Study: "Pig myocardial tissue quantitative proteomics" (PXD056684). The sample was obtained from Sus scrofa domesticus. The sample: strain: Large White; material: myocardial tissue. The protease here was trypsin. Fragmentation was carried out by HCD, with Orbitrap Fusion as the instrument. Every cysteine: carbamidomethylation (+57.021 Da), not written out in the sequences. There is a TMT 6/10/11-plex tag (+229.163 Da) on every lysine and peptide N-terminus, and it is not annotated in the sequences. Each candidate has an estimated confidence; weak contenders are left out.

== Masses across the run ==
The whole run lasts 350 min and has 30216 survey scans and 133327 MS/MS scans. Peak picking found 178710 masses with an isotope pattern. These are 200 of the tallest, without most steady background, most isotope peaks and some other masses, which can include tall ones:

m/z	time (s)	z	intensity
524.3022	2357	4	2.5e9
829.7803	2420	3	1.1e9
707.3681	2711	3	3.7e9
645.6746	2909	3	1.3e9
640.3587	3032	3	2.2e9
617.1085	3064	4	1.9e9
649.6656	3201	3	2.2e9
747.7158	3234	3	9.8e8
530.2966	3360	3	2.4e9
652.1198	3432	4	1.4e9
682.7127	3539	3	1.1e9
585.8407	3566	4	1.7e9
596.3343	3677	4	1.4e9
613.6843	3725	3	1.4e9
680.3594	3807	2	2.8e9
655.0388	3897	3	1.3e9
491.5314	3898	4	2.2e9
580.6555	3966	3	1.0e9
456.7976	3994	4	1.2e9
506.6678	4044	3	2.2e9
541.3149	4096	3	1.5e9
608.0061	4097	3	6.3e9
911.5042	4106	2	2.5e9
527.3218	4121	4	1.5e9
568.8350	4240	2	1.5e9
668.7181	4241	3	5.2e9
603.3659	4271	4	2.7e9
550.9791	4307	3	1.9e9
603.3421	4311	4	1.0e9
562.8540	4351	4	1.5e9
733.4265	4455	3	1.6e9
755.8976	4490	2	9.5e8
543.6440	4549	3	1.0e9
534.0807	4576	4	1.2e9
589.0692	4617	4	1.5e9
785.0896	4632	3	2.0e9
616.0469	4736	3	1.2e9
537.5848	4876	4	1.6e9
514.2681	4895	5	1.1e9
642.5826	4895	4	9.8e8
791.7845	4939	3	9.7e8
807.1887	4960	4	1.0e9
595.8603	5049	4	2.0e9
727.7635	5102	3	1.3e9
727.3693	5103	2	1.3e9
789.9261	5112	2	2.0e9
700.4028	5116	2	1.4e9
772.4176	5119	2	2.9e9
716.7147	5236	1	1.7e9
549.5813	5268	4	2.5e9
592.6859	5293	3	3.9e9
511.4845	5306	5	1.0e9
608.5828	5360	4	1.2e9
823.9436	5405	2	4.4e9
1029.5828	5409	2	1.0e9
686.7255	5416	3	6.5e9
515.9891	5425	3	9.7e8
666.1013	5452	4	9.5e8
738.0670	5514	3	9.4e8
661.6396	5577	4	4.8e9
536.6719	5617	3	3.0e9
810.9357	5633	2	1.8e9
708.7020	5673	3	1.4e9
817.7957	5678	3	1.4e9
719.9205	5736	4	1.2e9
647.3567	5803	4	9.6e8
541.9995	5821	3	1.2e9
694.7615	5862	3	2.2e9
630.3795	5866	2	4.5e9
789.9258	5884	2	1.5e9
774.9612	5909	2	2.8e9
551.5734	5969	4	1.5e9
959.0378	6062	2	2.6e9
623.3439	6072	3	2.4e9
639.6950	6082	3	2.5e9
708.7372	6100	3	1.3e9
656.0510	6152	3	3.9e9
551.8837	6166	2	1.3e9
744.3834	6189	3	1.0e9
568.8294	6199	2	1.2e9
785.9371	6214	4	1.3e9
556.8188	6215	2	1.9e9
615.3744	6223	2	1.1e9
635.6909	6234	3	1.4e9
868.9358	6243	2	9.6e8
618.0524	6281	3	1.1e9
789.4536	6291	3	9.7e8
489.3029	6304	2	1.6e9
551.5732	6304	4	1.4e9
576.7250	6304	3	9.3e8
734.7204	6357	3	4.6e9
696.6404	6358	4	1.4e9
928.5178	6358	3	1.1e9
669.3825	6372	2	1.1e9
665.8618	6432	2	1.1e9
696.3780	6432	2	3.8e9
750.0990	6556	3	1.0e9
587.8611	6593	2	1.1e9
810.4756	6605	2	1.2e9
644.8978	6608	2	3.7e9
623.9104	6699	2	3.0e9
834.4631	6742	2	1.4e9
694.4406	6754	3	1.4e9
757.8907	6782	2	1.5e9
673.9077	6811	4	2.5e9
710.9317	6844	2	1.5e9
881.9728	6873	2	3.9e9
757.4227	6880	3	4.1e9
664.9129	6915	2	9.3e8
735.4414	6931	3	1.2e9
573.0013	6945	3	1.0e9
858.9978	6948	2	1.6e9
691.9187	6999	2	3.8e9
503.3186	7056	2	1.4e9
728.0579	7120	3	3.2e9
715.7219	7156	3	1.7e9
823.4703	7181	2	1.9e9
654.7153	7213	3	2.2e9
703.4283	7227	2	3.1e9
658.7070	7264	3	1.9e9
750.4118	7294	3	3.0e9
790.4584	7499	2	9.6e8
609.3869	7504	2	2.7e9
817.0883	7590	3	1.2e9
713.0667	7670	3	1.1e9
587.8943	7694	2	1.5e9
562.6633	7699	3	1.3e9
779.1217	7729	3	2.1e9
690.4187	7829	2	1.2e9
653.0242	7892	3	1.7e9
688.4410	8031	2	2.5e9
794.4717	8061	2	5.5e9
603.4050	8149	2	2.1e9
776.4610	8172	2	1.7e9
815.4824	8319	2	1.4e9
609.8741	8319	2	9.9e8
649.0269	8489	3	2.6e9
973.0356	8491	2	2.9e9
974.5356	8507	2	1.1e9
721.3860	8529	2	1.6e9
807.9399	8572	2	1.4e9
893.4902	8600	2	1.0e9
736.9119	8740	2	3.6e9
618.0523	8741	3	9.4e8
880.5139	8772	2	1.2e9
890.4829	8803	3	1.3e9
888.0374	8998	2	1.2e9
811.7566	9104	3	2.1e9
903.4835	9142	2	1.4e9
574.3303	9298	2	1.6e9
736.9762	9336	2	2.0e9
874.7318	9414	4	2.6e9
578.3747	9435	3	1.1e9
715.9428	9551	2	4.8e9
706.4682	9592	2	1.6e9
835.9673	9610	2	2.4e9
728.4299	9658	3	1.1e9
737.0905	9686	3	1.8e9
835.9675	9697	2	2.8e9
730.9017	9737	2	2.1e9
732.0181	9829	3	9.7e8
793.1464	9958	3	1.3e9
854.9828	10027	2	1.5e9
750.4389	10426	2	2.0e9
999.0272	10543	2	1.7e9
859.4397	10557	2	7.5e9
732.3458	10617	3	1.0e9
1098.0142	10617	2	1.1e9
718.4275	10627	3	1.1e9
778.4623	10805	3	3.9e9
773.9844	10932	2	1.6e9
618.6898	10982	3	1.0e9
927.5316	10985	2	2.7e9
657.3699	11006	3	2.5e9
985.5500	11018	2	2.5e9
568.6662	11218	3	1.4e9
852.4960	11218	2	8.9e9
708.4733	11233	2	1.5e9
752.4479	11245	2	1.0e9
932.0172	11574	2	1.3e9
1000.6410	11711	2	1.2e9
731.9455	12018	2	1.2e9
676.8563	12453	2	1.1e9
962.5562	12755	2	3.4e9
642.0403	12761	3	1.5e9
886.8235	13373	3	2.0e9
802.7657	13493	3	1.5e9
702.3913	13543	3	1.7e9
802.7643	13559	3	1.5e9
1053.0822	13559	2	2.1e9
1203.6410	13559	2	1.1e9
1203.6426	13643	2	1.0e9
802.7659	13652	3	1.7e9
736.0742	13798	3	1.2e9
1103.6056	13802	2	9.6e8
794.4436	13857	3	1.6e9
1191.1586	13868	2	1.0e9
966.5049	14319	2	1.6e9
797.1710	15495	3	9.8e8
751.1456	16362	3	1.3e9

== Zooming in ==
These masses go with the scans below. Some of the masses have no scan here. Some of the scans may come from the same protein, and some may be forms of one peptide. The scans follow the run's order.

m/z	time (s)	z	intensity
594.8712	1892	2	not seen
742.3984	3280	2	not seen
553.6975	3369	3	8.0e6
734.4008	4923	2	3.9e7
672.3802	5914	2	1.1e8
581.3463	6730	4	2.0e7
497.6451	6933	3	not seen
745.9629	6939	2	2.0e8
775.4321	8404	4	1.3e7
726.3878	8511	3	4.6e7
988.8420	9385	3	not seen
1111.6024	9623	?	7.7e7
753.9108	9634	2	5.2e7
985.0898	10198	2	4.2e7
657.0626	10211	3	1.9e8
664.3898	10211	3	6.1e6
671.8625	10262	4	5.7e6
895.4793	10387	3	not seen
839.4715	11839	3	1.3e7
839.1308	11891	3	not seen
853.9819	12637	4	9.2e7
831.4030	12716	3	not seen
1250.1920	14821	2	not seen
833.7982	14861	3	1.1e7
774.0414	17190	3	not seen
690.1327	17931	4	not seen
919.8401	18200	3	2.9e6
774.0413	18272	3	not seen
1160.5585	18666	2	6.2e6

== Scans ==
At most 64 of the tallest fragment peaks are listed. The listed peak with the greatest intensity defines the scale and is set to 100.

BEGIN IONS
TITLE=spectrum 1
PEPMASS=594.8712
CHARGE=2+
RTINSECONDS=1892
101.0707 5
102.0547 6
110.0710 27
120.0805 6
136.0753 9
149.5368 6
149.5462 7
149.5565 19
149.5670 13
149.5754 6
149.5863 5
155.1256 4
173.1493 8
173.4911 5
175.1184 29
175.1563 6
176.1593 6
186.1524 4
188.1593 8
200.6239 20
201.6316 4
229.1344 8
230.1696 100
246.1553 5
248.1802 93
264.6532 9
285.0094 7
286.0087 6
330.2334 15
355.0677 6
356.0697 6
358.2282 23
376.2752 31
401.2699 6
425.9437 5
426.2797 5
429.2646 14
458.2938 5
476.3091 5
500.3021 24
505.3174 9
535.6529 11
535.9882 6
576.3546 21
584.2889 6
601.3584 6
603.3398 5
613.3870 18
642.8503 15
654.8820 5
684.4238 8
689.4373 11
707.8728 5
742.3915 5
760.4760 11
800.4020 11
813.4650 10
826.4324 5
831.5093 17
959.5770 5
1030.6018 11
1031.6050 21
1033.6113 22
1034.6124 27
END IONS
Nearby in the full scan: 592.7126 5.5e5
Peptide matches:
* QAAIAEK (secure)
Ion assignments: 101.0707 imm. Q | 102.0547 imm. E | 230.1696 intact tag | 330.2334 a1 | 358.2282 b1 | 376.2752 y1 | 401.2699 a2 | 429.2646 b2 | 500.3021 b3 | 505.3174 y2 | 576.3546 y3 | 613.3870 b4 | 684.4238 b5 | 689.4373 y4 | 760.4760 y5 | 813.4650 b6 | 831.5093 y6

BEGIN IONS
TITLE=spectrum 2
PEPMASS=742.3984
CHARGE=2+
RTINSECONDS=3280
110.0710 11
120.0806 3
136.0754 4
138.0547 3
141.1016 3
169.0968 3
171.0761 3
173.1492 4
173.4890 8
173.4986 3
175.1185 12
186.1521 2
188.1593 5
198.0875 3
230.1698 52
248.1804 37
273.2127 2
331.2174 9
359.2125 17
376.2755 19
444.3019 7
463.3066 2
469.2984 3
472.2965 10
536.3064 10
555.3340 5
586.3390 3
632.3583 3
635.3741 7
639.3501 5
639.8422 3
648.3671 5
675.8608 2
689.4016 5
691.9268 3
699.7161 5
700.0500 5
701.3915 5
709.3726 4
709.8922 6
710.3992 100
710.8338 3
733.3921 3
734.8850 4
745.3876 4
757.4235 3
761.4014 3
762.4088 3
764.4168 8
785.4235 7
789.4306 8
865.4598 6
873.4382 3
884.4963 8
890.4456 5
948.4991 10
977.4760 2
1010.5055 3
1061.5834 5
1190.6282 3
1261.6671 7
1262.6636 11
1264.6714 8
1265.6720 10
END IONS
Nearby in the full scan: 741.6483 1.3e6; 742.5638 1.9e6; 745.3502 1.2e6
Peptide matches:
* ELM(+15.99)TEVCK (secure)
Ion assignments: 230.1698 intact tag | 331.2174 a1 | 359.2125 b1 | 376.2755 y1 | 444.3019 a2 | 472.2965 b2 | 536.3064 y2 | 555.3340 b3-CH4SO | 635.3741 y3 | 710.3992 precursor-CH4SO 2+ | 733.3921 precursor-H2O 2+ | 764.4168 y4 | 785.4235 b5-CH4SO | 865.4598 y5 | 884.4963 b6-CH4SO | 948.4991 b6 | 1061.5834 y7-CH4SO

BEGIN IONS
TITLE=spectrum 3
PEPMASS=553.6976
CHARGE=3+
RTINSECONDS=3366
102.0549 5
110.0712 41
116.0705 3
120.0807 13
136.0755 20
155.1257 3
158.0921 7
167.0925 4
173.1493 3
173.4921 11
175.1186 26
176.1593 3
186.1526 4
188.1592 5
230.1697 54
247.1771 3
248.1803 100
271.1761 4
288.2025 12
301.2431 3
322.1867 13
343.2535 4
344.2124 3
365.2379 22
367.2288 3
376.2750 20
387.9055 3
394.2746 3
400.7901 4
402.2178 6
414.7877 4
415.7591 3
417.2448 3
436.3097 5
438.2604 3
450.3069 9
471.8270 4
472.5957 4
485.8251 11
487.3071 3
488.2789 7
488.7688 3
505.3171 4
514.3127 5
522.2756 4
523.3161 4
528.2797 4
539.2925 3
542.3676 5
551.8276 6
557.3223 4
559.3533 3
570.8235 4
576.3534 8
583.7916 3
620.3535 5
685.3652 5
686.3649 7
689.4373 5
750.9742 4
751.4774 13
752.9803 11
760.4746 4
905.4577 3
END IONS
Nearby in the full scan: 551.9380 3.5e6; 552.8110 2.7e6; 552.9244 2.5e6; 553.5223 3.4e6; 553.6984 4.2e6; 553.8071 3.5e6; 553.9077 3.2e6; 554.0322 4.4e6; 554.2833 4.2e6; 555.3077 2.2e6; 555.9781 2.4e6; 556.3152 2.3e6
Compared with scan 1, the neutral mass is about 470.34 Da heavier. The peaks in common include scan 1's y1, y2, y3, y4 and y5.
Peptide matches:
* LKQAAIAEK (probable)
Ion assignments: 102.0549 imm. E | 230.1697 intact tag | 343.2535 b1 | 376.2750 y1 | 414.7877 b3 2+ | 450.3069 b4 2+ | 485.8251 b5 2+ | 487.3071 y2-H2O | 505.3171 y2 | 542.3676 b6 2+ | 576.3534 y3 | 689.4373 y4 | 760.4746 y5

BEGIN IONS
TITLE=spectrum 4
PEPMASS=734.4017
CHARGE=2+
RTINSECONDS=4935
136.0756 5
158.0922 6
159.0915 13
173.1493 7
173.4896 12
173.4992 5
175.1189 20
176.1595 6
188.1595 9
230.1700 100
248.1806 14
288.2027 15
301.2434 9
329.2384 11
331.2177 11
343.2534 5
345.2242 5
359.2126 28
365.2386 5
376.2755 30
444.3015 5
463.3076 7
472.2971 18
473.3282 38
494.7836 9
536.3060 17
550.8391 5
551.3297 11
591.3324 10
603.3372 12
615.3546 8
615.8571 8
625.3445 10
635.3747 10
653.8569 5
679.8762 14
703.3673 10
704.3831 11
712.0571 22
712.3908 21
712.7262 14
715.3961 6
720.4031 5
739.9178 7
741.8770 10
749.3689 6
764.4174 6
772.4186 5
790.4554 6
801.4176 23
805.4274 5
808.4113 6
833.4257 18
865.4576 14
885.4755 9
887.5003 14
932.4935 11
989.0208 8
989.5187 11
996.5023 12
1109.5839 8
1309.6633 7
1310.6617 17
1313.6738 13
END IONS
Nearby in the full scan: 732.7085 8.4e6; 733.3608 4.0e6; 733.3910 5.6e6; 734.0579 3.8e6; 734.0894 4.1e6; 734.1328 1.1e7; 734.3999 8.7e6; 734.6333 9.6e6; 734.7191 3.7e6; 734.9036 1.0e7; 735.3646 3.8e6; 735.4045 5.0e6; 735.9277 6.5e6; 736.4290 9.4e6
Against scan 2, this peptide measures about 15.99 Da lighter. Recurring here: that scan's b1, b2, y1, y2, y3, y4 and y5. Moved by the same mass: that scan's b6 to 932.4935.
Peptide matches:
* ELMTEVCK (secure)
Ion assignments: 230.1700 intact tag | 331.2177 a1 | 359.2126 b1 | 376.2755 y1 | 444.3015 a2 | 472.2971 b2 | 536.3060 y2 | 603.3372 b3 | 635.3747 y3 | 704.3831 b4 | 764.4174 y4 | 805.4274 a5 | 833.4257 b5 | 865.4576 y5 | 932.4935 b6 | 996.5023 y6 | 1109.5839 y7

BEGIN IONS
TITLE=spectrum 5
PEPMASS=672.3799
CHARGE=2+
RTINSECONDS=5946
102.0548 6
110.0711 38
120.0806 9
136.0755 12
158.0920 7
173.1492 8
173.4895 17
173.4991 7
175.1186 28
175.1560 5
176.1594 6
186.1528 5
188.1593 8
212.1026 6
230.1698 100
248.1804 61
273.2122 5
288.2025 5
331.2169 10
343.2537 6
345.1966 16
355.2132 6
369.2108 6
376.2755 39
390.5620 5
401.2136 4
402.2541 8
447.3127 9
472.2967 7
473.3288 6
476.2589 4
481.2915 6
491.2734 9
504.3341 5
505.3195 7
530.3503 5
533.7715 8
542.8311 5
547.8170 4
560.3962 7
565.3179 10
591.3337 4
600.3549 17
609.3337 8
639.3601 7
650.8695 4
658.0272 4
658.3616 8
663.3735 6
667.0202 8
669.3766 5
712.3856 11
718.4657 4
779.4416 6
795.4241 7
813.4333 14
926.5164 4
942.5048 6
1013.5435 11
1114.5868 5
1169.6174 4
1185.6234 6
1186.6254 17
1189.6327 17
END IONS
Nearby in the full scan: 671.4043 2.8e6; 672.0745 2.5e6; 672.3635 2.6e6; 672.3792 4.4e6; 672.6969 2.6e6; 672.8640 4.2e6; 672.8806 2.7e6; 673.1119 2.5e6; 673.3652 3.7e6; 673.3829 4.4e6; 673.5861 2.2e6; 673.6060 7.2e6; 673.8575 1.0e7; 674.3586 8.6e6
Peptide matches:
* TAYFTISGVR (secure)
Ion assignments: 120.0806 imm. F | 136.0755 imm. Y | 158.0920 y1-NH3 | 175.1186 y1 | 230.1698 intact tag | 331.2169 b1 | 401.2136 y4-NH3 | 402.2541 b2 | 565.3179 b3 | 663.3735 precursor-H2O 2+ | 712.3856 b4 | 779.4416 y7 | 795.4241 b5-H2O | 813.4333 b5 | 926.5164 b6 | 942.5048 y8 | 1013.5435 b7

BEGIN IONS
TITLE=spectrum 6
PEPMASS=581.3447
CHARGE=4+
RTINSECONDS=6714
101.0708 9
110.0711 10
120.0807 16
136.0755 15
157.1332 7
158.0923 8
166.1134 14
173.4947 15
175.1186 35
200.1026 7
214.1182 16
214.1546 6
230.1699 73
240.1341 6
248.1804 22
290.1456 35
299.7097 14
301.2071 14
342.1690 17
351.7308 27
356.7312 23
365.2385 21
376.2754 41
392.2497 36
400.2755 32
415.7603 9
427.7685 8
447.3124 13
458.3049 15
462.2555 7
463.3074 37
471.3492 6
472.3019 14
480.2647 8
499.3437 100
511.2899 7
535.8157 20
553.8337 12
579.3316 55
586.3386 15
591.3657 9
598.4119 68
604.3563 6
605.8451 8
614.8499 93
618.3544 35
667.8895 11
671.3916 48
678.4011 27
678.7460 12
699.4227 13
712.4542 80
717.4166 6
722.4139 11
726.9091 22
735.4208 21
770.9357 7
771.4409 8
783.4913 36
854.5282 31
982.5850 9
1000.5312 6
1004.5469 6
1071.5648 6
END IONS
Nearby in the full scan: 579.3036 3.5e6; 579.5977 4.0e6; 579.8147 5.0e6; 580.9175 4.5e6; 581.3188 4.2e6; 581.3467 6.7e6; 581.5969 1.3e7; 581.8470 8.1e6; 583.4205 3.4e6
Peptide matches:
* KDAGIYEVILKDDR (secure)
Ion assignments: 136.0755 imm. Y | 158.0923 y1-NH3 | 175.1186 y1 | 230.1699 intact tag | 290.1456 y2 | 351.7308 b2 2+ | 415.7603 b4 2+ | 472.3019 b5 2+ | 553.8337 b6 2+ | 618.3544 b7 2+ | 667.8895 b8 2+

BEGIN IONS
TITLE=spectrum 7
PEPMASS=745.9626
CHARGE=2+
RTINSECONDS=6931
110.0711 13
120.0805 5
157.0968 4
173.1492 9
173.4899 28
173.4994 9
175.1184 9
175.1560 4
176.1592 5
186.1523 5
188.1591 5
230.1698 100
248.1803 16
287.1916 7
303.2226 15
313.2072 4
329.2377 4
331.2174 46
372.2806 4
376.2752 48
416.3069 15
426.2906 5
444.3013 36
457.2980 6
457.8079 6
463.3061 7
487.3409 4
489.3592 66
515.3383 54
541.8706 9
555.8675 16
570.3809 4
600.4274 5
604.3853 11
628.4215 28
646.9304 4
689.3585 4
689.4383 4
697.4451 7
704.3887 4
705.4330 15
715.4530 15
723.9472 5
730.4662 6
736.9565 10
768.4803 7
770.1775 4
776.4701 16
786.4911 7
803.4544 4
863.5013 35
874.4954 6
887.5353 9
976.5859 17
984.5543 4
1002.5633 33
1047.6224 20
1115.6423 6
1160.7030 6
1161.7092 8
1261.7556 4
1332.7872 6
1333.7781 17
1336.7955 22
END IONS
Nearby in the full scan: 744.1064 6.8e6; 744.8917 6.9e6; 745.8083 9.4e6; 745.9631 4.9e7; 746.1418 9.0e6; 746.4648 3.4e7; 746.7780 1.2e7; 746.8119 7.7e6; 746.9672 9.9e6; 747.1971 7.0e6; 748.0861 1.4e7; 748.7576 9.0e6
Peptide matches:
* TIALSATDLK (secure)
Ion assignments: 230.1698 intact tag | 303.2226 a1 | 331.2174 b1 | 376.2752 y1 | 416.3069 a2 | 426.2906 b2-H2O | 444.3013 b2 | 487.3409 a3 | 489.3592 y2 | 515.3383 b3 | 600.4274 a4 | 604.3853 y3 | 628.4215 b4 | 697.4451 b5-H2O | 705.4330 y4 | 715.4530 b5 | 736.9565 precursor-H2O 2+ | 768.4803 b6-H2O | 776.4701 y5 | 786.4911 b6 | 863.5013 y6 | 887.5353 b7 | 976.5859 y7 | 984.5543 b8-H2O | 1002.5633 b8 | 1047.6224 y8 | 1115.6423 b9 | 1160.7030 y9 | 1161.7092 y9 M+1

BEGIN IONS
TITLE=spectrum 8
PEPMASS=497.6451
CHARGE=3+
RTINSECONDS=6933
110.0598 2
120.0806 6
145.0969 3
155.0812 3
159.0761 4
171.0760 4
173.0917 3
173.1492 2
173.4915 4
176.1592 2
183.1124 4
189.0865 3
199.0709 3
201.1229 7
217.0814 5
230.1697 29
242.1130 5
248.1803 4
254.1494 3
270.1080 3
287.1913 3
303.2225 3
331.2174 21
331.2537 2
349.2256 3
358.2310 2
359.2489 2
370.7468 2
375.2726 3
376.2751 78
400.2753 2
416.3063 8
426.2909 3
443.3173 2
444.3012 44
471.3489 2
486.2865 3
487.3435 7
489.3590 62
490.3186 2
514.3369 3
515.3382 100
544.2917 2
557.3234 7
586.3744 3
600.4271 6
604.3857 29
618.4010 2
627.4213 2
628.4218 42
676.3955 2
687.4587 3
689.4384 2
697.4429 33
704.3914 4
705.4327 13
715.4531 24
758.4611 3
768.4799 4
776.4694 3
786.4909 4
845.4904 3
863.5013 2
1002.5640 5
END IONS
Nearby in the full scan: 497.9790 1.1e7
The same neutral mass as scan 7, at another charge and at about the same time. Shared peaks include scan 7's b6, b8, y1, y2, y3, y4, y5 and y6.
Peptide matches:
* TIALSATDLK (secure)
Ion assignments: 145.0969 internal AT-CO | 155.0812 internal AT-H2O | 159.0761 internal SA | 173.0917 internal AT | 183.1124 internal LS-H2O | 189.0865 internal TD-CO | 199.0709 internal TD-H2O | 201.1229 internal LS | 217.0814 internal TD | 230.1697 intact tag | 303.2225 a1 | 331.2174 b1 | 359.2489 y1-NH3 | 376.2751 y1 | 416.3063 a2 | 426.2909 b2-H2O | 444.3012 b2 | 471.3489 y2-H2O | 487.3435 a3 | 489.3590 y2 | 515.3382 b3 | 586.3744 y3-H2O | 600.4271 a4 | 604.3857 y3 | 628.4218 b4 | 687.4587 a5 | 697.4429 b5-H2O | 705.4327 y4 | 715.4531 b5 | 758.4611 y5-H2O | 768.4799 b6-H2O | 776.4694 y5 | 786.4909 b6 | 845.4904 y6-H2O | 863.5013 y6 | 1002.5640 b8

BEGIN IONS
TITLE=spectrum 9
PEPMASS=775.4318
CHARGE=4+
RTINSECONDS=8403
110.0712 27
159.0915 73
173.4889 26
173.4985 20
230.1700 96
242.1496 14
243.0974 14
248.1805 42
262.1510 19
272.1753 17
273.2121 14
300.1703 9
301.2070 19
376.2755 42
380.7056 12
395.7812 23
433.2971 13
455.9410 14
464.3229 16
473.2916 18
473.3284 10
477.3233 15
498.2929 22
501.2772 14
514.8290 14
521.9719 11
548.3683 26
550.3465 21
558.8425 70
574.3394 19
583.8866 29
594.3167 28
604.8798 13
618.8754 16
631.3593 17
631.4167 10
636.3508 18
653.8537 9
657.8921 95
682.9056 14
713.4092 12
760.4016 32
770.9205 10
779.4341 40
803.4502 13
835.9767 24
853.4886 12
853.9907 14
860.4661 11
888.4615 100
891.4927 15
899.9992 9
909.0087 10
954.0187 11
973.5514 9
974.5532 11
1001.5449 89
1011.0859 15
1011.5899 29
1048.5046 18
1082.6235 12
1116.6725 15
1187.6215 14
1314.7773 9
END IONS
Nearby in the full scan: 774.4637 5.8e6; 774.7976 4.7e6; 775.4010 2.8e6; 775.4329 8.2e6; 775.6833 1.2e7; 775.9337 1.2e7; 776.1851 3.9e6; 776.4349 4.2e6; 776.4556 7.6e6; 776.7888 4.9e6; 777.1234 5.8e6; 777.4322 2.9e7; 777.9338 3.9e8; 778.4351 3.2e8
Peptide matches:
* SGVTGEQIWLQINEPTPNDKGK (secure)
Ion assignments: 159.0915 imm. W | 230.1700 intact tag | 242.1496 internal QI | 272.1753 internal IW-CO | 300.1703 internal IW | 376.2755 y1 | 395.7812 y3 2+ | 433.2971 y2 | 473.2916 b3 | 558.8425 y6 2+ | 574.3394 b4 | 631.3593 b5 | 657.8921 y8 2+ | 713.4092 y9-H2O 2+ | 760.4016 b6 | 779.4341 y10 2+ | 835.9767 y11 2+ | 860.4661 a7 | 888.4615 b7 | 891.4927 y12-NH3 2+ | 899.9992 y12 2+ | 973.5514 a8 | 974.5532 a8 M+1 | 1001.5449 b8 | 1116.6725 y6 | 1187.6215 b9 | 1314.7773 y8

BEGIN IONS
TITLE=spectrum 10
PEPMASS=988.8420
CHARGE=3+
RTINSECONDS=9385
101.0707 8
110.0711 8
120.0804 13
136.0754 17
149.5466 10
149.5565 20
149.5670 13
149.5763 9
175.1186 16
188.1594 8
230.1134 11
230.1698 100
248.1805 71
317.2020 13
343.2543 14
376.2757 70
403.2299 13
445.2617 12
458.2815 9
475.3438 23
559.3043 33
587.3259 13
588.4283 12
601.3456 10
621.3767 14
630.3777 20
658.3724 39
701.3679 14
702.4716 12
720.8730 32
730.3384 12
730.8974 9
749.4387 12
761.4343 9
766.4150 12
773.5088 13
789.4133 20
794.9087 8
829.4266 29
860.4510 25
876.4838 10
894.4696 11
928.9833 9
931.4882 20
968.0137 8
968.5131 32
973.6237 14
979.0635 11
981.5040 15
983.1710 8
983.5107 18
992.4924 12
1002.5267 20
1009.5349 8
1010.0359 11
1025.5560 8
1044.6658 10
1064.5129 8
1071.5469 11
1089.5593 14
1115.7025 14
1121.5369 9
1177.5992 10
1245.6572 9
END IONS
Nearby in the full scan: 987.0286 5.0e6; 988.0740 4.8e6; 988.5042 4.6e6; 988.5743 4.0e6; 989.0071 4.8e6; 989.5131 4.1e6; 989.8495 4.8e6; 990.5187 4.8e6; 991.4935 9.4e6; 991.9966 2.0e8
Peptide matches:
* NKYGSETSDFTVSVFIPEEEAR as its M+1 isotope (uncertain)
* LQEDKEQMAQQLAQETQGFQR (outside chance)
Different peptides fit this precursor.
Ion assignments, taking the likeliest candidate: 120.0804 imm. F | 136.0754 imm. Y | 175.1186 y1 | 230.1698 intact tag | 720.8730 b9 2+ | 730.3384 y6 | 894.4696 b12 2+ | 928.9833 b13-H2O 2+ | 1071.5469 y9-H2O | 1089.5593 y9

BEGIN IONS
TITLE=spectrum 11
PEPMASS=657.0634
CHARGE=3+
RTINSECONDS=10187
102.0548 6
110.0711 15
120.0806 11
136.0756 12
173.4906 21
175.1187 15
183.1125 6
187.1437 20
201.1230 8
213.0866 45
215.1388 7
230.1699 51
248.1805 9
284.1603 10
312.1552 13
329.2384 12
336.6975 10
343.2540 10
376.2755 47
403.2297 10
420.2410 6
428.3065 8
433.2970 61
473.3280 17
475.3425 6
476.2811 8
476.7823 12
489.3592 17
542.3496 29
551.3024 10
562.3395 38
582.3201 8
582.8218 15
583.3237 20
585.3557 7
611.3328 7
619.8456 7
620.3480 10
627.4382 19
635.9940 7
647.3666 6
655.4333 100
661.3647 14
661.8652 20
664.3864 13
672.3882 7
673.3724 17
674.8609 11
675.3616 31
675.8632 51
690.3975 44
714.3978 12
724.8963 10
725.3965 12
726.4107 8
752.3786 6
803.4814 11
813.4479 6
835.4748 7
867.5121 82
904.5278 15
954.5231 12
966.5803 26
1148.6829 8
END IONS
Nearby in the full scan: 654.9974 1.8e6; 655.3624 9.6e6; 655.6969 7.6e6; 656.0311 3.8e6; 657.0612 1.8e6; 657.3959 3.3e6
Peptide matches:
* VVGGLPDVVTIQEGK (secure)
Ion assignments: 102.0548 imm. E | 183.1125 internal VT-H2O | 187.1437 internal TI-CO | 201.1230 internal VT | 213.0866 internal PD | 215.1388 internal TI | 230.1699 intact tag | 312.1552 internal PDV | 329.2384 b1 | 336.6975 y4-H2O 2+ | 376.2755 y1 | 428.3065 b2 | 433.2970 y2 | 542.3496 b4 | 562.3395 y3 | 627.4382 a5 | 655.4333 b5 | 672.3882 y4-H2O | 673.3724 y4-NH3 | 690.3975 y4 | 803.4814 y5 | 867.5121 b7 | 904.5278 y6 | 966.5803 b8 | 1148.6829 b10-H2O

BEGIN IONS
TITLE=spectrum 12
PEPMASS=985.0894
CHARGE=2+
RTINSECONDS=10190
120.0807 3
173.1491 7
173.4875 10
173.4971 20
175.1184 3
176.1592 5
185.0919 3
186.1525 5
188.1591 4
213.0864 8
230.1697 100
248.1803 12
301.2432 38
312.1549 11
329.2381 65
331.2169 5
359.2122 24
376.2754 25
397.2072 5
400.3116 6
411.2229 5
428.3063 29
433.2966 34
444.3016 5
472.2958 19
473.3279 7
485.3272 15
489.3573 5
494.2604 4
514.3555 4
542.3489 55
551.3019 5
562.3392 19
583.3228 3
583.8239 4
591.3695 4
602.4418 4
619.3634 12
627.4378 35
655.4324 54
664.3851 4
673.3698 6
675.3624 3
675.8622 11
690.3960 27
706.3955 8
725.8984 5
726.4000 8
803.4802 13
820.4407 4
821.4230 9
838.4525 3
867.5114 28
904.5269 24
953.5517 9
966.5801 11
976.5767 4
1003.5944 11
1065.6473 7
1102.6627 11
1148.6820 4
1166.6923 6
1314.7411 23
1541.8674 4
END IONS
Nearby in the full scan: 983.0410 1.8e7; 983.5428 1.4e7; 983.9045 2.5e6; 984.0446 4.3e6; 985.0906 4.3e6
The same neutral mass as scan 11, at another charge and at about the same time. Shared peaks include scan 11's b7, b8, y1, y2, y3, y4, y5 and y6.
Peptide matches:
* VVGGLPDVVTIQEGK (secure)
Ion assignments: 185.0919 internal PD-CO | 213.0864 internal PD | 230.1697 intact tag | 301.2432 a1 | 312.1549 internal PDV | 329.2381 b1 | 376.2754 y1 | 400.3116 a2 | 411.2229 internal PDVV | 428.3063 b2 | 433.2966 y2 | 485.3272 b3 | 514.3555 a4 | 542.3489 b4 | 562.3392 y3 | 627.4378 a5 | 655.4324 b5 | 673.3698 y4-NH3 | 690.3960 y4 | 803.4802 y5 | 867.5114 b7 | 904.5269 y6 | 966.5801 b8 | 976.5767 precursor-NH3 2+ | 1003.5944 y7 | 1065.6473 b9 | 1102.6627 y8 | 1148.6820 b10-H2O | 1166.6923 b10 | 1314.7411 y10 | 1541.8674 y13

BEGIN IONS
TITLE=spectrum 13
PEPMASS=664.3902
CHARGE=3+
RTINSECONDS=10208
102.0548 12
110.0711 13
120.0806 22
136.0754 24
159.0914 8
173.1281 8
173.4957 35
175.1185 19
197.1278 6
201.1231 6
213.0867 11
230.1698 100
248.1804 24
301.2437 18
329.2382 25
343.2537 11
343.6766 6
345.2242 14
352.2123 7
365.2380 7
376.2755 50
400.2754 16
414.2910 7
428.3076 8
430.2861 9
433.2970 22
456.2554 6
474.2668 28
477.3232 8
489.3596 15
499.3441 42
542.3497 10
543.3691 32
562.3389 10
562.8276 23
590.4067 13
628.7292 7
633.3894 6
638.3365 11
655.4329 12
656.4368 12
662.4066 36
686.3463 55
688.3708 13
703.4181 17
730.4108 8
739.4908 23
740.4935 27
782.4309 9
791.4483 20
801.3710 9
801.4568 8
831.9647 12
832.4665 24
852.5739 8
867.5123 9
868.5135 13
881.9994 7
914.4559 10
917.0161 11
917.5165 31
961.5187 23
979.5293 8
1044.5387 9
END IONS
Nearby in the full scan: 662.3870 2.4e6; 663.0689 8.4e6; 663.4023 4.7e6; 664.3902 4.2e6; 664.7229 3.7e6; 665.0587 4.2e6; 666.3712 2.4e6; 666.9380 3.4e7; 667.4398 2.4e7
Peptide matches: not identified

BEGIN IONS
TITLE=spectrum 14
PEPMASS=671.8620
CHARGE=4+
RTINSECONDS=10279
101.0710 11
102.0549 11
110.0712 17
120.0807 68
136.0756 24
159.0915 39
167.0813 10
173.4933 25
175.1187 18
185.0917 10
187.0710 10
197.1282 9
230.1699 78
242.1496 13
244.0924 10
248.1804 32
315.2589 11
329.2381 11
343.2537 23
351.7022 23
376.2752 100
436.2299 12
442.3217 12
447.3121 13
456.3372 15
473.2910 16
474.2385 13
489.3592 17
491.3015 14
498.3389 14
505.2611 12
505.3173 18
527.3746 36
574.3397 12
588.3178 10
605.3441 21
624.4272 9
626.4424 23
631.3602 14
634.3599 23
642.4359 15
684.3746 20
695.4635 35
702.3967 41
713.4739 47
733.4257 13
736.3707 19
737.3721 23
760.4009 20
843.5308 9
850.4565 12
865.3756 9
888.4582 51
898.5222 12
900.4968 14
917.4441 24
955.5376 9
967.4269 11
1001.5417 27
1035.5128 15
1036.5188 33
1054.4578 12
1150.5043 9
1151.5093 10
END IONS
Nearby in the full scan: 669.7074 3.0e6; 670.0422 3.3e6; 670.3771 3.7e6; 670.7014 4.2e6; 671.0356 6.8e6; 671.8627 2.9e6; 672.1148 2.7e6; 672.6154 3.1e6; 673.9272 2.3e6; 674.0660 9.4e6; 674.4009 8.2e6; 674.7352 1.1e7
Against scan 9, this peptide measures about 414.28 Da lighter. Shared peaks include that scan's b3, b4, b5, b6, b7, b8 and y1. Shifted by that mass, divided by the ion's charge: that scan's y6 to 702.3967 (y4 here), y6 2+ to 351.7022 (y4 2+ here), y8 to 900.4968 (y6 here).
Peptide matches:
* SGVTGEQIWLQINEPTPNDK (secure)
Ion assignments: 101.0710 imm. Q | 102.0549 imm. E | 159.0915 imm. W | 230.1699 intact tag | 351.7022 y4 2+ | 376.2752 y1 | 473.2910 b3 | 491.3015 y2 | 574.3397 b4 | 588.3178 y3-NH3 | 605.3441 y3 | 631.3602 b5 | 702.3967 y4 | 760.4009 b6 | 888.4582 b7 | 900.4968 y6 | 1001.5417 b8
Likely co-fragmented peptide: IIAVSFPSTANEDNFR, 3+, precursor 670.69. Ions: 175.1187 y1 | 436.2299 y3 | 456.3372 b2 | 527.3746 b3 | 626.4424 b4 | 713.4739 b5 | 865.3756 y7 | 1150.5043 y10

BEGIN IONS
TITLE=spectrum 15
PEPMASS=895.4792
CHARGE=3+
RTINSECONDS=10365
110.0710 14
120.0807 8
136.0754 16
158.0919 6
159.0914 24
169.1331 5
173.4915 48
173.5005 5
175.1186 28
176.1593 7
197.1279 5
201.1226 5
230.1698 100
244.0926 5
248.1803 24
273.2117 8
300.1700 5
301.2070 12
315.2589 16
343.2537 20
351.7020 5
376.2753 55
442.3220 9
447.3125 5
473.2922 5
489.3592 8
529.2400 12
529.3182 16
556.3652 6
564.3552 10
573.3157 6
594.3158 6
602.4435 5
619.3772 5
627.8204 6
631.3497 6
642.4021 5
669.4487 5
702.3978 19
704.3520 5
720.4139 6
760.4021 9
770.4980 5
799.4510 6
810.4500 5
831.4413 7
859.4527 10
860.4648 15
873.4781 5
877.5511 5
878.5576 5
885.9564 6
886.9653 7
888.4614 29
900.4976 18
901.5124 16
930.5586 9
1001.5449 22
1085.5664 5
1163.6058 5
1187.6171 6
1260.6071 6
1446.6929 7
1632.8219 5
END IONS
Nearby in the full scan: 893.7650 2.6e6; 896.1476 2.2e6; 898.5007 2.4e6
The same neutral mass as scan 14, at another charge. Shared peaks include that scan's b3, b6, b7, b8, y1, y4, y4 2+ and y6.
Peptide matches:
* SGVTGEQIWLQINEPTPNDK (probable)
Ion assignments: 159.0914 imm. W | 230.1698 intact tag | 351.7020 y4 2+ | 376.2753 y1 | 473.2922 b3 | 702.3978 y4 | 760.4021 b6 | 860.4648 a7 | 888.4614 b7 | 900.4976 y6 | 1001.5449 b8 | 1187.6171 b9

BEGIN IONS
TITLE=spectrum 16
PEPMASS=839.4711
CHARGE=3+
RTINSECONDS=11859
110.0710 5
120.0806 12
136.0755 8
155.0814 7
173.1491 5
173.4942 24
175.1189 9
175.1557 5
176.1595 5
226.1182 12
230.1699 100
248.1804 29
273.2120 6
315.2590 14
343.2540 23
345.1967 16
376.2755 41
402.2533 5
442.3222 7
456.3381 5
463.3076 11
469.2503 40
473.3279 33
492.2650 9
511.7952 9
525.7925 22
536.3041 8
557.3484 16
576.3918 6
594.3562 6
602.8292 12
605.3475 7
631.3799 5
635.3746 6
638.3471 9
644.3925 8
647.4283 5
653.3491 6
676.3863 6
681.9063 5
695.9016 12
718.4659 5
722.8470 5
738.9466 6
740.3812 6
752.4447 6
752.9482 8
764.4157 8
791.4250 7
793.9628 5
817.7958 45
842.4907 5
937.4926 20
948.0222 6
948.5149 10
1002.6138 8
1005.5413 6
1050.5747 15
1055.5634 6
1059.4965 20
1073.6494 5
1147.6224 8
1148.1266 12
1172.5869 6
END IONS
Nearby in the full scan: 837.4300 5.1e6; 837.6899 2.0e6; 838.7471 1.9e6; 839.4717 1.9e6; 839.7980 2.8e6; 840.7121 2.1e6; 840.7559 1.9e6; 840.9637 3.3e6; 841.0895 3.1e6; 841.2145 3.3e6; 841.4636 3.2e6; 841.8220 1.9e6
Peptide matches:
* LVDEAFKELM(+15.99)TEVCK as its M+1 isotope (probable)
Ion assignments: 120.0806 imm. F | 230.1699 intact tag | 315.2590 a1 | 343.2540 b1 | 376.2755 y1 | 442.3222 b2 | 536.3041 y2 | 557.3484 b3 | 631.3799 b7 2+ | 635.3746 y3 | 695.9016 b8 2+ | 752.4447 b9 2+ | 752.9482 b9 2+ M+1 | 764.4157 y4 | 817.7958 precursor-CH4SO 3+

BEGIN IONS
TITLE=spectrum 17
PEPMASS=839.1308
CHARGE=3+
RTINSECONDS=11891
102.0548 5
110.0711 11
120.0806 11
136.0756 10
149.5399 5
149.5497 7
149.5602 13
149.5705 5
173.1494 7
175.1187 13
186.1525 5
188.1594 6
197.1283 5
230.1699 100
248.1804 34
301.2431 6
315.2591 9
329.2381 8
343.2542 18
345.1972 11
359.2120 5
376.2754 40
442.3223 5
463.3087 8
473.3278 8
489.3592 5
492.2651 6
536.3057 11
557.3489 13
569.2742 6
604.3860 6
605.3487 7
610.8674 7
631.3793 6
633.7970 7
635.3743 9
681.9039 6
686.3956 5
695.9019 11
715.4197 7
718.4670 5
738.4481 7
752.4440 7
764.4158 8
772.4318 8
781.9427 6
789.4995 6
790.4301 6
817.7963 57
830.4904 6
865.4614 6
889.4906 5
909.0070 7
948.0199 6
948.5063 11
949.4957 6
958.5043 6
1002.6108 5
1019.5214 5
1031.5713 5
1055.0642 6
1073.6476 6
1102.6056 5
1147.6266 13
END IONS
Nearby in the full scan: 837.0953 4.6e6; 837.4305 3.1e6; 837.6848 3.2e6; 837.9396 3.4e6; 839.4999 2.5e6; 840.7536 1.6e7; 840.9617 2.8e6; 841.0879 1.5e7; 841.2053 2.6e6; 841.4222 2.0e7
Relative to scan 2, the neutral mass is about 1031.59 Da heavier. Shared peaks include that scan's y1, y2, y3, y4 and y5.
Peptide matches:
* LVDEAFKELM(+15.99)TEVCK (secure)
Ion assignments: 102.0548 imm. E | 120.0806 imm. F | 230.1699 intact tag | 315.2591 a1 | 343.2542 b1 | 376.2754 y1 | 442.3223 b2 | 536.3057 y2 | 557.3489 b3 | 631.3793 b7 2+ | 635.3743 y3 | 686.3956 b4 | 695.9019 b8 2+ | 752.4440 b9 2+ | 764.4158 y4 | 817.7963 precursor-CH4SO 3+ | 865.4614 y5 | 948.5063 y6-CH4SO

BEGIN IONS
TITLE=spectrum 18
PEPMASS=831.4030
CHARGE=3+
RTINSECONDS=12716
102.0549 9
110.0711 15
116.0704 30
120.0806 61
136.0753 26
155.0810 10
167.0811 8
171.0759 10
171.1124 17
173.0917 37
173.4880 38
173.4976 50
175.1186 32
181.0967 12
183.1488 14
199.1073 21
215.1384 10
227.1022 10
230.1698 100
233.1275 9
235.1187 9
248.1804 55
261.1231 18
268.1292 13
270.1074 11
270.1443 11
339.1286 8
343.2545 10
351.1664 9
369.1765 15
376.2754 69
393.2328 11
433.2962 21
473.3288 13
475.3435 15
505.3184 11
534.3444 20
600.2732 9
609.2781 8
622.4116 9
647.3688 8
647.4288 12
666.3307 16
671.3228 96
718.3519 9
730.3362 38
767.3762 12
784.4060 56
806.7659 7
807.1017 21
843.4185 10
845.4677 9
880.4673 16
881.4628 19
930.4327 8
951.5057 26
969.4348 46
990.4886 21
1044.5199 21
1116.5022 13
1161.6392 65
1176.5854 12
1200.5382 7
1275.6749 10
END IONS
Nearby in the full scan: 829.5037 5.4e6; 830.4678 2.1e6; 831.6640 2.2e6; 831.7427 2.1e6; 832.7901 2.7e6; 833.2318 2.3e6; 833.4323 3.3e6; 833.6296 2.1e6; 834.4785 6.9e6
Peptide matches:
* YGSETSDFTVSVFIPEEEAR (secure)
Ion assignments: 102.0549 imm. E | 120.0806 imm. F | 136.0753 imm. Y | 175.1186 y1 | 230.1698 intact tag | 393.2328 b1 | 666.3307 b4 | 730.3362 y6 | 767.3762 b5 | 843.4185 y7 | 969.4348 b7 | 990.4886 y8 | 1116.5022 b8 | 1176.5854 y10
Likely co-fragmented peptide: YYDIPYIESDGP, 2+, precursor 830.90. Ions: 116.0704 y1 | 173.0917 y2 | 671.3228 b3 | 784.4060 b4 | 881.4628 b5 | 1044.5199 b6

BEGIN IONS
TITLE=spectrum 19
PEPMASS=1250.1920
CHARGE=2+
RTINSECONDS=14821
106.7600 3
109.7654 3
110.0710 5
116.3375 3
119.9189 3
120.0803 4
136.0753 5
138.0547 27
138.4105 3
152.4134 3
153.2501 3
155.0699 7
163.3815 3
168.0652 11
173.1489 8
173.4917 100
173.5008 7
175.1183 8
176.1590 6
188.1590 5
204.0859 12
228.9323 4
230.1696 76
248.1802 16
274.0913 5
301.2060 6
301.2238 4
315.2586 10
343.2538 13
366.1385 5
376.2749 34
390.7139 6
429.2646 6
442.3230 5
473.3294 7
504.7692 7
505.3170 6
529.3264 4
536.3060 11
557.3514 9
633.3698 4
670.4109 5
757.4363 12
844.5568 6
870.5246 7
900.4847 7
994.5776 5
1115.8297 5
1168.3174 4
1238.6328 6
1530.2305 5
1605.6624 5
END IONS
Against scan 17, this peptide measures about 16.00 Da lighter. Recurring here: that scan's b1, b2, b3, y1 and y2.
Peptide matches:
* LVDEAFKELMTEVCK (secure)
Ion assignments: 120.0803 imm. F | 230.1696 intact tag | 315.2586 a1 | 343.2538 b1 | 376.2749 y1 | 442.3230 b2 | 536.3060 y2 | 557.3514 b3 | 757.4363 b5 | 1238.6328 y8

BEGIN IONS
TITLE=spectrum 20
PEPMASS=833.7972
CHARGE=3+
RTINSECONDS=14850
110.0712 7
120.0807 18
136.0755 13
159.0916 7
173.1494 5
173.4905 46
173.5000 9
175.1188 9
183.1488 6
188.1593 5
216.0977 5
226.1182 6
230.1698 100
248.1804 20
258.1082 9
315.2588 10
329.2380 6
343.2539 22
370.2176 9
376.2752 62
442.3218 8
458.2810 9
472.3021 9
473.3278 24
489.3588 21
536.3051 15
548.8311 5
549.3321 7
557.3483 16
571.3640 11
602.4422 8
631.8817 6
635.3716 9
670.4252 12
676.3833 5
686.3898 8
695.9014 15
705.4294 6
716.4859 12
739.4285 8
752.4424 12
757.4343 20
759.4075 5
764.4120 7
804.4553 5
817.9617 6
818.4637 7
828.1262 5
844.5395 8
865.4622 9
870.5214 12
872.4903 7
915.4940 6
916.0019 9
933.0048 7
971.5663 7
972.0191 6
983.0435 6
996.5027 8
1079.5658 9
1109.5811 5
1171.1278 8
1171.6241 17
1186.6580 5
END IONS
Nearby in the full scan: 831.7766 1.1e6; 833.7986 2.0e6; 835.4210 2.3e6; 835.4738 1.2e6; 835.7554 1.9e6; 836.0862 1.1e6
Same neutral mass as scan 19, at another charge and at about the same time. The peaks in common include scan 19's b1, b2, b3, b5, y1 and y2.
Peptide matches:
* LVDEAFKELMTEVCK (secure)
Ion assignments: 120.0807 imm. F | 230.1698 intact tag | 315.2588 a1 | 343.2539 b1 | 376.2752 y1 | 442.3218 b2 | 536.3051 y2 | 557.3483 b3 | 635.3716 y3 | 686.3898 b4 | 695.9014 b8 2+ | 752.4424 b9 2+ | 757.4343 b5 | 764.4120 y4 | 817.9617 b10 2+ | 818.4637 b10 2+ M+1 | 828.1262 precursor-NH3 3+ | 865.4622 y5 | 933.0048 b12 2+ | 972.0191 y12 2+ | 996.5027 y6 | 1109.5811 y7

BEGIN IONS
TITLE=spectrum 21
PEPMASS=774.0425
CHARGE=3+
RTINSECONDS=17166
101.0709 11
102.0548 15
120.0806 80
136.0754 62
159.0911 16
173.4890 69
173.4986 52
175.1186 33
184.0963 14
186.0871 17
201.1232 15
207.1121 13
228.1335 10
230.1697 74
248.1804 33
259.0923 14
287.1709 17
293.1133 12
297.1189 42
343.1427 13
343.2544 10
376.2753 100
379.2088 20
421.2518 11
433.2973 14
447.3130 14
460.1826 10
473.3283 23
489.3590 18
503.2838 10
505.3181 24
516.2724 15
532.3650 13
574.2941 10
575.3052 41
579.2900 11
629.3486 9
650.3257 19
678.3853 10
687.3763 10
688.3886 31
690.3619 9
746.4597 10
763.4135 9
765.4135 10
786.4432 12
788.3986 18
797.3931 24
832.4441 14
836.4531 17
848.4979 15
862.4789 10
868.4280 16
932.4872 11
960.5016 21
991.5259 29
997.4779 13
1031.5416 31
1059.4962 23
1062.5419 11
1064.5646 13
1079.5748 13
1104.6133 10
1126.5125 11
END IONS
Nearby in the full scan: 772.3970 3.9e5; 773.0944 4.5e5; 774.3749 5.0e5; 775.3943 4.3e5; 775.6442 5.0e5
Peptide matches:
* MVDLSGQAYEEAFAEFQR (secure)
Ion assignments: 101.0709 imm. Q | 102.0548 imm. E | 120.0806 imm. F | 136.0754 imm. Y | 175.1186 y1 | 230.1697 intact tag | 575.3052 b3 | 579.2900 y4 | 650.3257 y5 | 688.3886 b4 | 797.3931 y6 | 832.4441 b6 | 868.4280 y7 | 960.5016 b7 | 997.4779 y8 | 1031.5416 b8 | 1126.5125 y9

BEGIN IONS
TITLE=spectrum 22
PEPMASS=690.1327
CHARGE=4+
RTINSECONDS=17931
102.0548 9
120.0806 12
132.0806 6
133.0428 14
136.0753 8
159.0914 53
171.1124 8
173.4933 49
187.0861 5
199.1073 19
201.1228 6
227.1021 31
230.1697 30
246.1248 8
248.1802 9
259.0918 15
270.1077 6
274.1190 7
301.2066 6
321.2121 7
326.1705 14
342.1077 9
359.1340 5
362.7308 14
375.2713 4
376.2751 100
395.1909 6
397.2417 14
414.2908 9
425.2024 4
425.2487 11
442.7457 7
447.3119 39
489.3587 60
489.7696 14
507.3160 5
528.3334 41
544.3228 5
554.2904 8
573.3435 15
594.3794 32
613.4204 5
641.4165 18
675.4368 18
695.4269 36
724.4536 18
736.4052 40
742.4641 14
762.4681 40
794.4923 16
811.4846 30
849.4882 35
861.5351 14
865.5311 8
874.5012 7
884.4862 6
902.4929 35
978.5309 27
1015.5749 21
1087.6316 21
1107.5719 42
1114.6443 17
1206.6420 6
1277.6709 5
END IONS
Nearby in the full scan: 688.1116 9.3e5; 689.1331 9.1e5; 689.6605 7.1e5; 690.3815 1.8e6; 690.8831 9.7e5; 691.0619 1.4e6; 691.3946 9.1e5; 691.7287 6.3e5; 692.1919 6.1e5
Peptide matches:
* ALNLTCIVWGDPTPEVSWLK (secure)
Ion assignments: 102.0548 imm. E | 133.0428 imm. C(cam) | 159.0914 imm. W | 171.1124 internal PT-CO | 199.1073 internal PT | 227.1021 internal PE | 230.1697 intact tag | 246.1248 internal CI-CO | 270.1077 internal GDP | 274.1190 internal CI | 301.2066 b1 | 326.1705 internal PEV | 359.1340 internal WGD | 376.2751 y1 | 414.2908 b2 | 425.2024 internal PTPE | 489.3587 y2 | 528.3334 b3 | 544.3228 y7 2+ | 613.4204 a4 | 641.4165 b4 | 675.4368 y3 | 724.4536 b5-H2O | 742.4641 b5 | 762.4681 y4 | 861.5351 y5 | 874.5012 a6 | 884.4862 b6-H2O | 902.4929 b6 | 1015.5749 b7 | 1087.6316 y7 | 1114.6443 b8

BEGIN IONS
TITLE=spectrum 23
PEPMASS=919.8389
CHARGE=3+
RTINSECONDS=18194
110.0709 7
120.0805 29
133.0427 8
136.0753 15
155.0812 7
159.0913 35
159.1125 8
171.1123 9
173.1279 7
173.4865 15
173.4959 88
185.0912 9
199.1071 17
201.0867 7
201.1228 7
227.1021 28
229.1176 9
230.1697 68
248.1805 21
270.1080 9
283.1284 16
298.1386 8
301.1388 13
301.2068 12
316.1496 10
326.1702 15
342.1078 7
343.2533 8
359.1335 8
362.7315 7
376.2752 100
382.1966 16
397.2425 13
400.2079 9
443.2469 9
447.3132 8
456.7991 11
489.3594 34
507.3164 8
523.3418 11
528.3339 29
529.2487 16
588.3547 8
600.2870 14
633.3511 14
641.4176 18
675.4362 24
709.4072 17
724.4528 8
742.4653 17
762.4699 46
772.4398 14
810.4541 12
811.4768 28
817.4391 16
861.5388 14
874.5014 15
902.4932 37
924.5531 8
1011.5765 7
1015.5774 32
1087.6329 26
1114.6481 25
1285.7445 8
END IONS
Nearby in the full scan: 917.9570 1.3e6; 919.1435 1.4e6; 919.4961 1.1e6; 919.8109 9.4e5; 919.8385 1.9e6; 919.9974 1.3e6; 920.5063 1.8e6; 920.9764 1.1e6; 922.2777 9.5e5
Same neutral mass as scan 22, in a different charge state, but 4 min later. The peaks in common include that scan's b7, b8, y1, y2, y3, y4, y5 and y7.
Peptide matches:
* ALNLTCIVWGDPTPEVSWLK (secure)
Ion assignments: 133.0427 imm. C(cam) | 159.0913 imm. W | 230.1697 intact tag | 270.1080 internal GDP | 298.1386 internal EVS-H2O | 301.2068 b1 | 316.1496 internal EVS | 326.1702 internal PEV | 359.1335 internal WGD | 376.2752 y1 | 489.3594 y2 | 528.3339 b3 | 641.4176 b4 | 675.4362 y3 | 724.4528 b5-H2O | 742.4653 b5 | 762.4699 y4 | 861.5388 y5 | 874.5014 a6 | 902.4932 b6 | 1015.5774 b7 | 1087.6329 y7 | 1114.6481 b8 | 1285.7445 y9

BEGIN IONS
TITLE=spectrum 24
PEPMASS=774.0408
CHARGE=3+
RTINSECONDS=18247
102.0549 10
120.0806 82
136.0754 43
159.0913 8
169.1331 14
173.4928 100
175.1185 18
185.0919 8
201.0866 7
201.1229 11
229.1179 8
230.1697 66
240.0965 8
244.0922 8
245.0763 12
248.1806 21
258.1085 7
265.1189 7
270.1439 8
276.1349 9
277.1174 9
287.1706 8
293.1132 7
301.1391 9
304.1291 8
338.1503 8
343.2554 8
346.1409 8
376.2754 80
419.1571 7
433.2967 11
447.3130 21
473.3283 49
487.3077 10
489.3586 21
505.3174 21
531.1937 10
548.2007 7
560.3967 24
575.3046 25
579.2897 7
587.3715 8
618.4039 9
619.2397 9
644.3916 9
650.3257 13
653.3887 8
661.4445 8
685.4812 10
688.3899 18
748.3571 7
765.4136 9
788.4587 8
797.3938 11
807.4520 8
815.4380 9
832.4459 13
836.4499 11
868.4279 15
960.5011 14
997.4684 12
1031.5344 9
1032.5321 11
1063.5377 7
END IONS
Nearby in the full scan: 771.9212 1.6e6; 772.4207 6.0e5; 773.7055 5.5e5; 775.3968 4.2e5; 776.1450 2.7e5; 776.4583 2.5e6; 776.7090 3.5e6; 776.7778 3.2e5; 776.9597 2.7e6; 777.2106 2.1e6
The same precursor as scan 21, but 18 min later. Recurring here: scan 21's b7, b8, y1, y4, y5, y6, y7 and y8.
Peptide matches:
* MVDLSGQAYEEAFAEFQR (secure)
Ion assignments: 102.0549 imm. E | 120.0806 imm. F | 136.0754 imm. Y | 175.1185 y1 | 230.1697 intact tag | 575.3046 b3 | 579.2897 y4 | 650.3257 y5 | 688.3899 b4 | 797.3938 y6 | 832.4459 b6 | 868.4279 y7 | 960.5011 b7 | 997.4684 y8 | 1031.5344 b8 | 1032.5321 b8 M+1

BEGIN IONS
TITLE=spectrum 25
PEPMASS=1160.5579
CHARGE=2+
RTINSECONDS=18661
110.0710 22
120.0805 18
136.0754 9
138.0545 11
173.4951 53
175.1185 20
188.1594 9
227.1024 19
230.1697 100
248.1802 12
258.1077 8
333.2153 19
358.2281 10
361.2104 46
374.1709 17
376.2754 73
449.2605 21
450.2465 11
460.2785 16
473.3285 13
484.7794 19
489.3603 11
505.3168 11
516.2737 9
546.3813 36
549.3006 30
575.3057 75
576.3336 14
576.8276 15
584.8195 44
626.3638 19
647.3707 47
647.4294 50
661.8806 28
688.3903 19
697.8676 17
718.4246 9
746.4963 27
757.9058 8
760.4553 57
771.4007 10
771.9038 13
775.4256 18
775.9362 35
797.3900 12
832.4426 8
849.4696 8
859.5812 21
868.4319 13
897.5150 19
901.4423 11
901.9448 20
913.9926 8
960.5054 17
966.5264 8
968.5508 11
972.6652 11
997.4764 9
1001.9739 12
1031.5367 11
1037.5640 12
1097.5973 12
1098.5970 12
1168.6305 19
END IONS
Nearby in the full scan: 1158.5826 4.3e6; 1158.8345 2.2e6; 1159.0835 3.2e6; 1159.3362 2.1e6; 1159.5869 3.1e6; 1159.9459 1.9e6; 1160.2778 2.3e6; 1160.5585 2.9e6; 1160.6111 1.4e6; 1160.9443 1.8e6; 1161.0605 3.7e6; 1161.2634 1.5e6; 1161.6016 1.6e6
Same neutral mass as scan 24, at another charge, but 7 min later. The peaks in common include that scan's b4, b6, b7, b8, y1, y6, y7 and y8.
Peptide matches:
* MVDLSGQAYEEAFAEFQR (secure)
Ion assignments: 120.0805 imm. F | 136.0754 imm. Y | 175.1185 y1 | 230.1697 intact tag | 333.2153 a1 | 361.2104 b1 | 450.2465 y3 | 460.2785 b2 | 575.3057 b3 | 688.3903 b4 | 775.4256 b5 | 797.3900 y6 | 832.4426 b6 | 868.4319 y7 | 960.5054 b7 | 997.4764 y8 | 1031.5367 b8

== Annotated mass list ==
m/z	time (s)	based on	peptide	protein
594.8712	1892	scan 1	QAAIAEK	MYOM1
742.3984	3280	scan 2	ELM(+15.99)TEVCK	MYOM1
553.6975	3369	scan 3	LKQAAIAEK	MYOM1
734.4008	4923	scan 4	ELMTEVCK	MYOM1
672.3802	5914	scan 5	TAYFTISGVR	MYOM1
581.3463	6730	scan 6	KDAGIYEVILKDDR	MYOM1
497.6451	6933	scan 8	TIALSATDLK	MYOM1
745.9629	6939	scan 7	TIALSATDLK	MYOM1
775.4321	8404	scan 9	SGVTGEQIWLQINEPTPNDKGK	MYOM1
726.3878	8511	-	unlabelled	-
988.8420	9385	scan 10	NKYGSETSDFTVSVFIPEEEAR as its M+1 isotope (uncertain)	MYOM1, if the peptide is right
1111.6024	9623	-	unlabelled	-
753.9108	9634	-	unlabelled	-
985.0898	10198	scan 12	VVGGLPDVVTIQEGK	MYOM1
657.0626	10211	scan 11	VVGGLPDVVTIQEGK	MYOM1
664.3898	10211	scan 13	unlabelled	-
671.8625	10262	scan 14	SGVTGEQIWLQINEPTPNDK	MYOM1
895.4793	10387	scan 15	SGVTGEQIWLQINEPTPNDK	MYOM1
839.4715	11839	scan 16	LVDEAFKELM(+15.99)TEVCK as its M+1 isotope	MYOM1
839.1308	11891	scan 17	LVDEAFKELM(+15.99)TEVCK	MYOM1
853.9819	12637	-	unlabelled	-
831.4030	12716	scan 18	YGSETSDFTVSVFIPEEEAR	MYOM1
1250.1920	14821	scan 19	LVDEAFKELMTEVCK	MYOM1
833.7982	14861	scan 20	LVDEAFKELMTEVCK	MYOM1
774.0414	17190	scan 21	MVDLSGQAYEEAFAEFQR	MYOM1
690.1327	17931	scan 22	ALNLTCIVWGDPTPEVSWLK	MYOM1
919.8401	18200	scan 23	ALNLTCIVWGDPTPEVSWLK	MYOM1
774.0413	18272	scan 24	MVDLSGQAYEEAFAEFQR	MYOM1
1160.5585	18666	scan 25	MVDLSGQAYEEAFAEFQR	MYOM1

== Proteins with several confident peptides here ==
- Scans 1, 2, 3, 4, 5, 6, 7, 8, 9, 11, 12, 14, 15, 16, 17, 18, 19, 20, 21, 22, 23, 24 and 25: 13 peptides of Myomesin-1 (MYOM1, A0A5G2RCH7). These scans cover residues 1292-1305, 1314-1338, 1378-1399, 1414-1440, 1445-1479, 1499-1508 and 1523-1542 of its 1559 residues. Scan 10 may belong here too.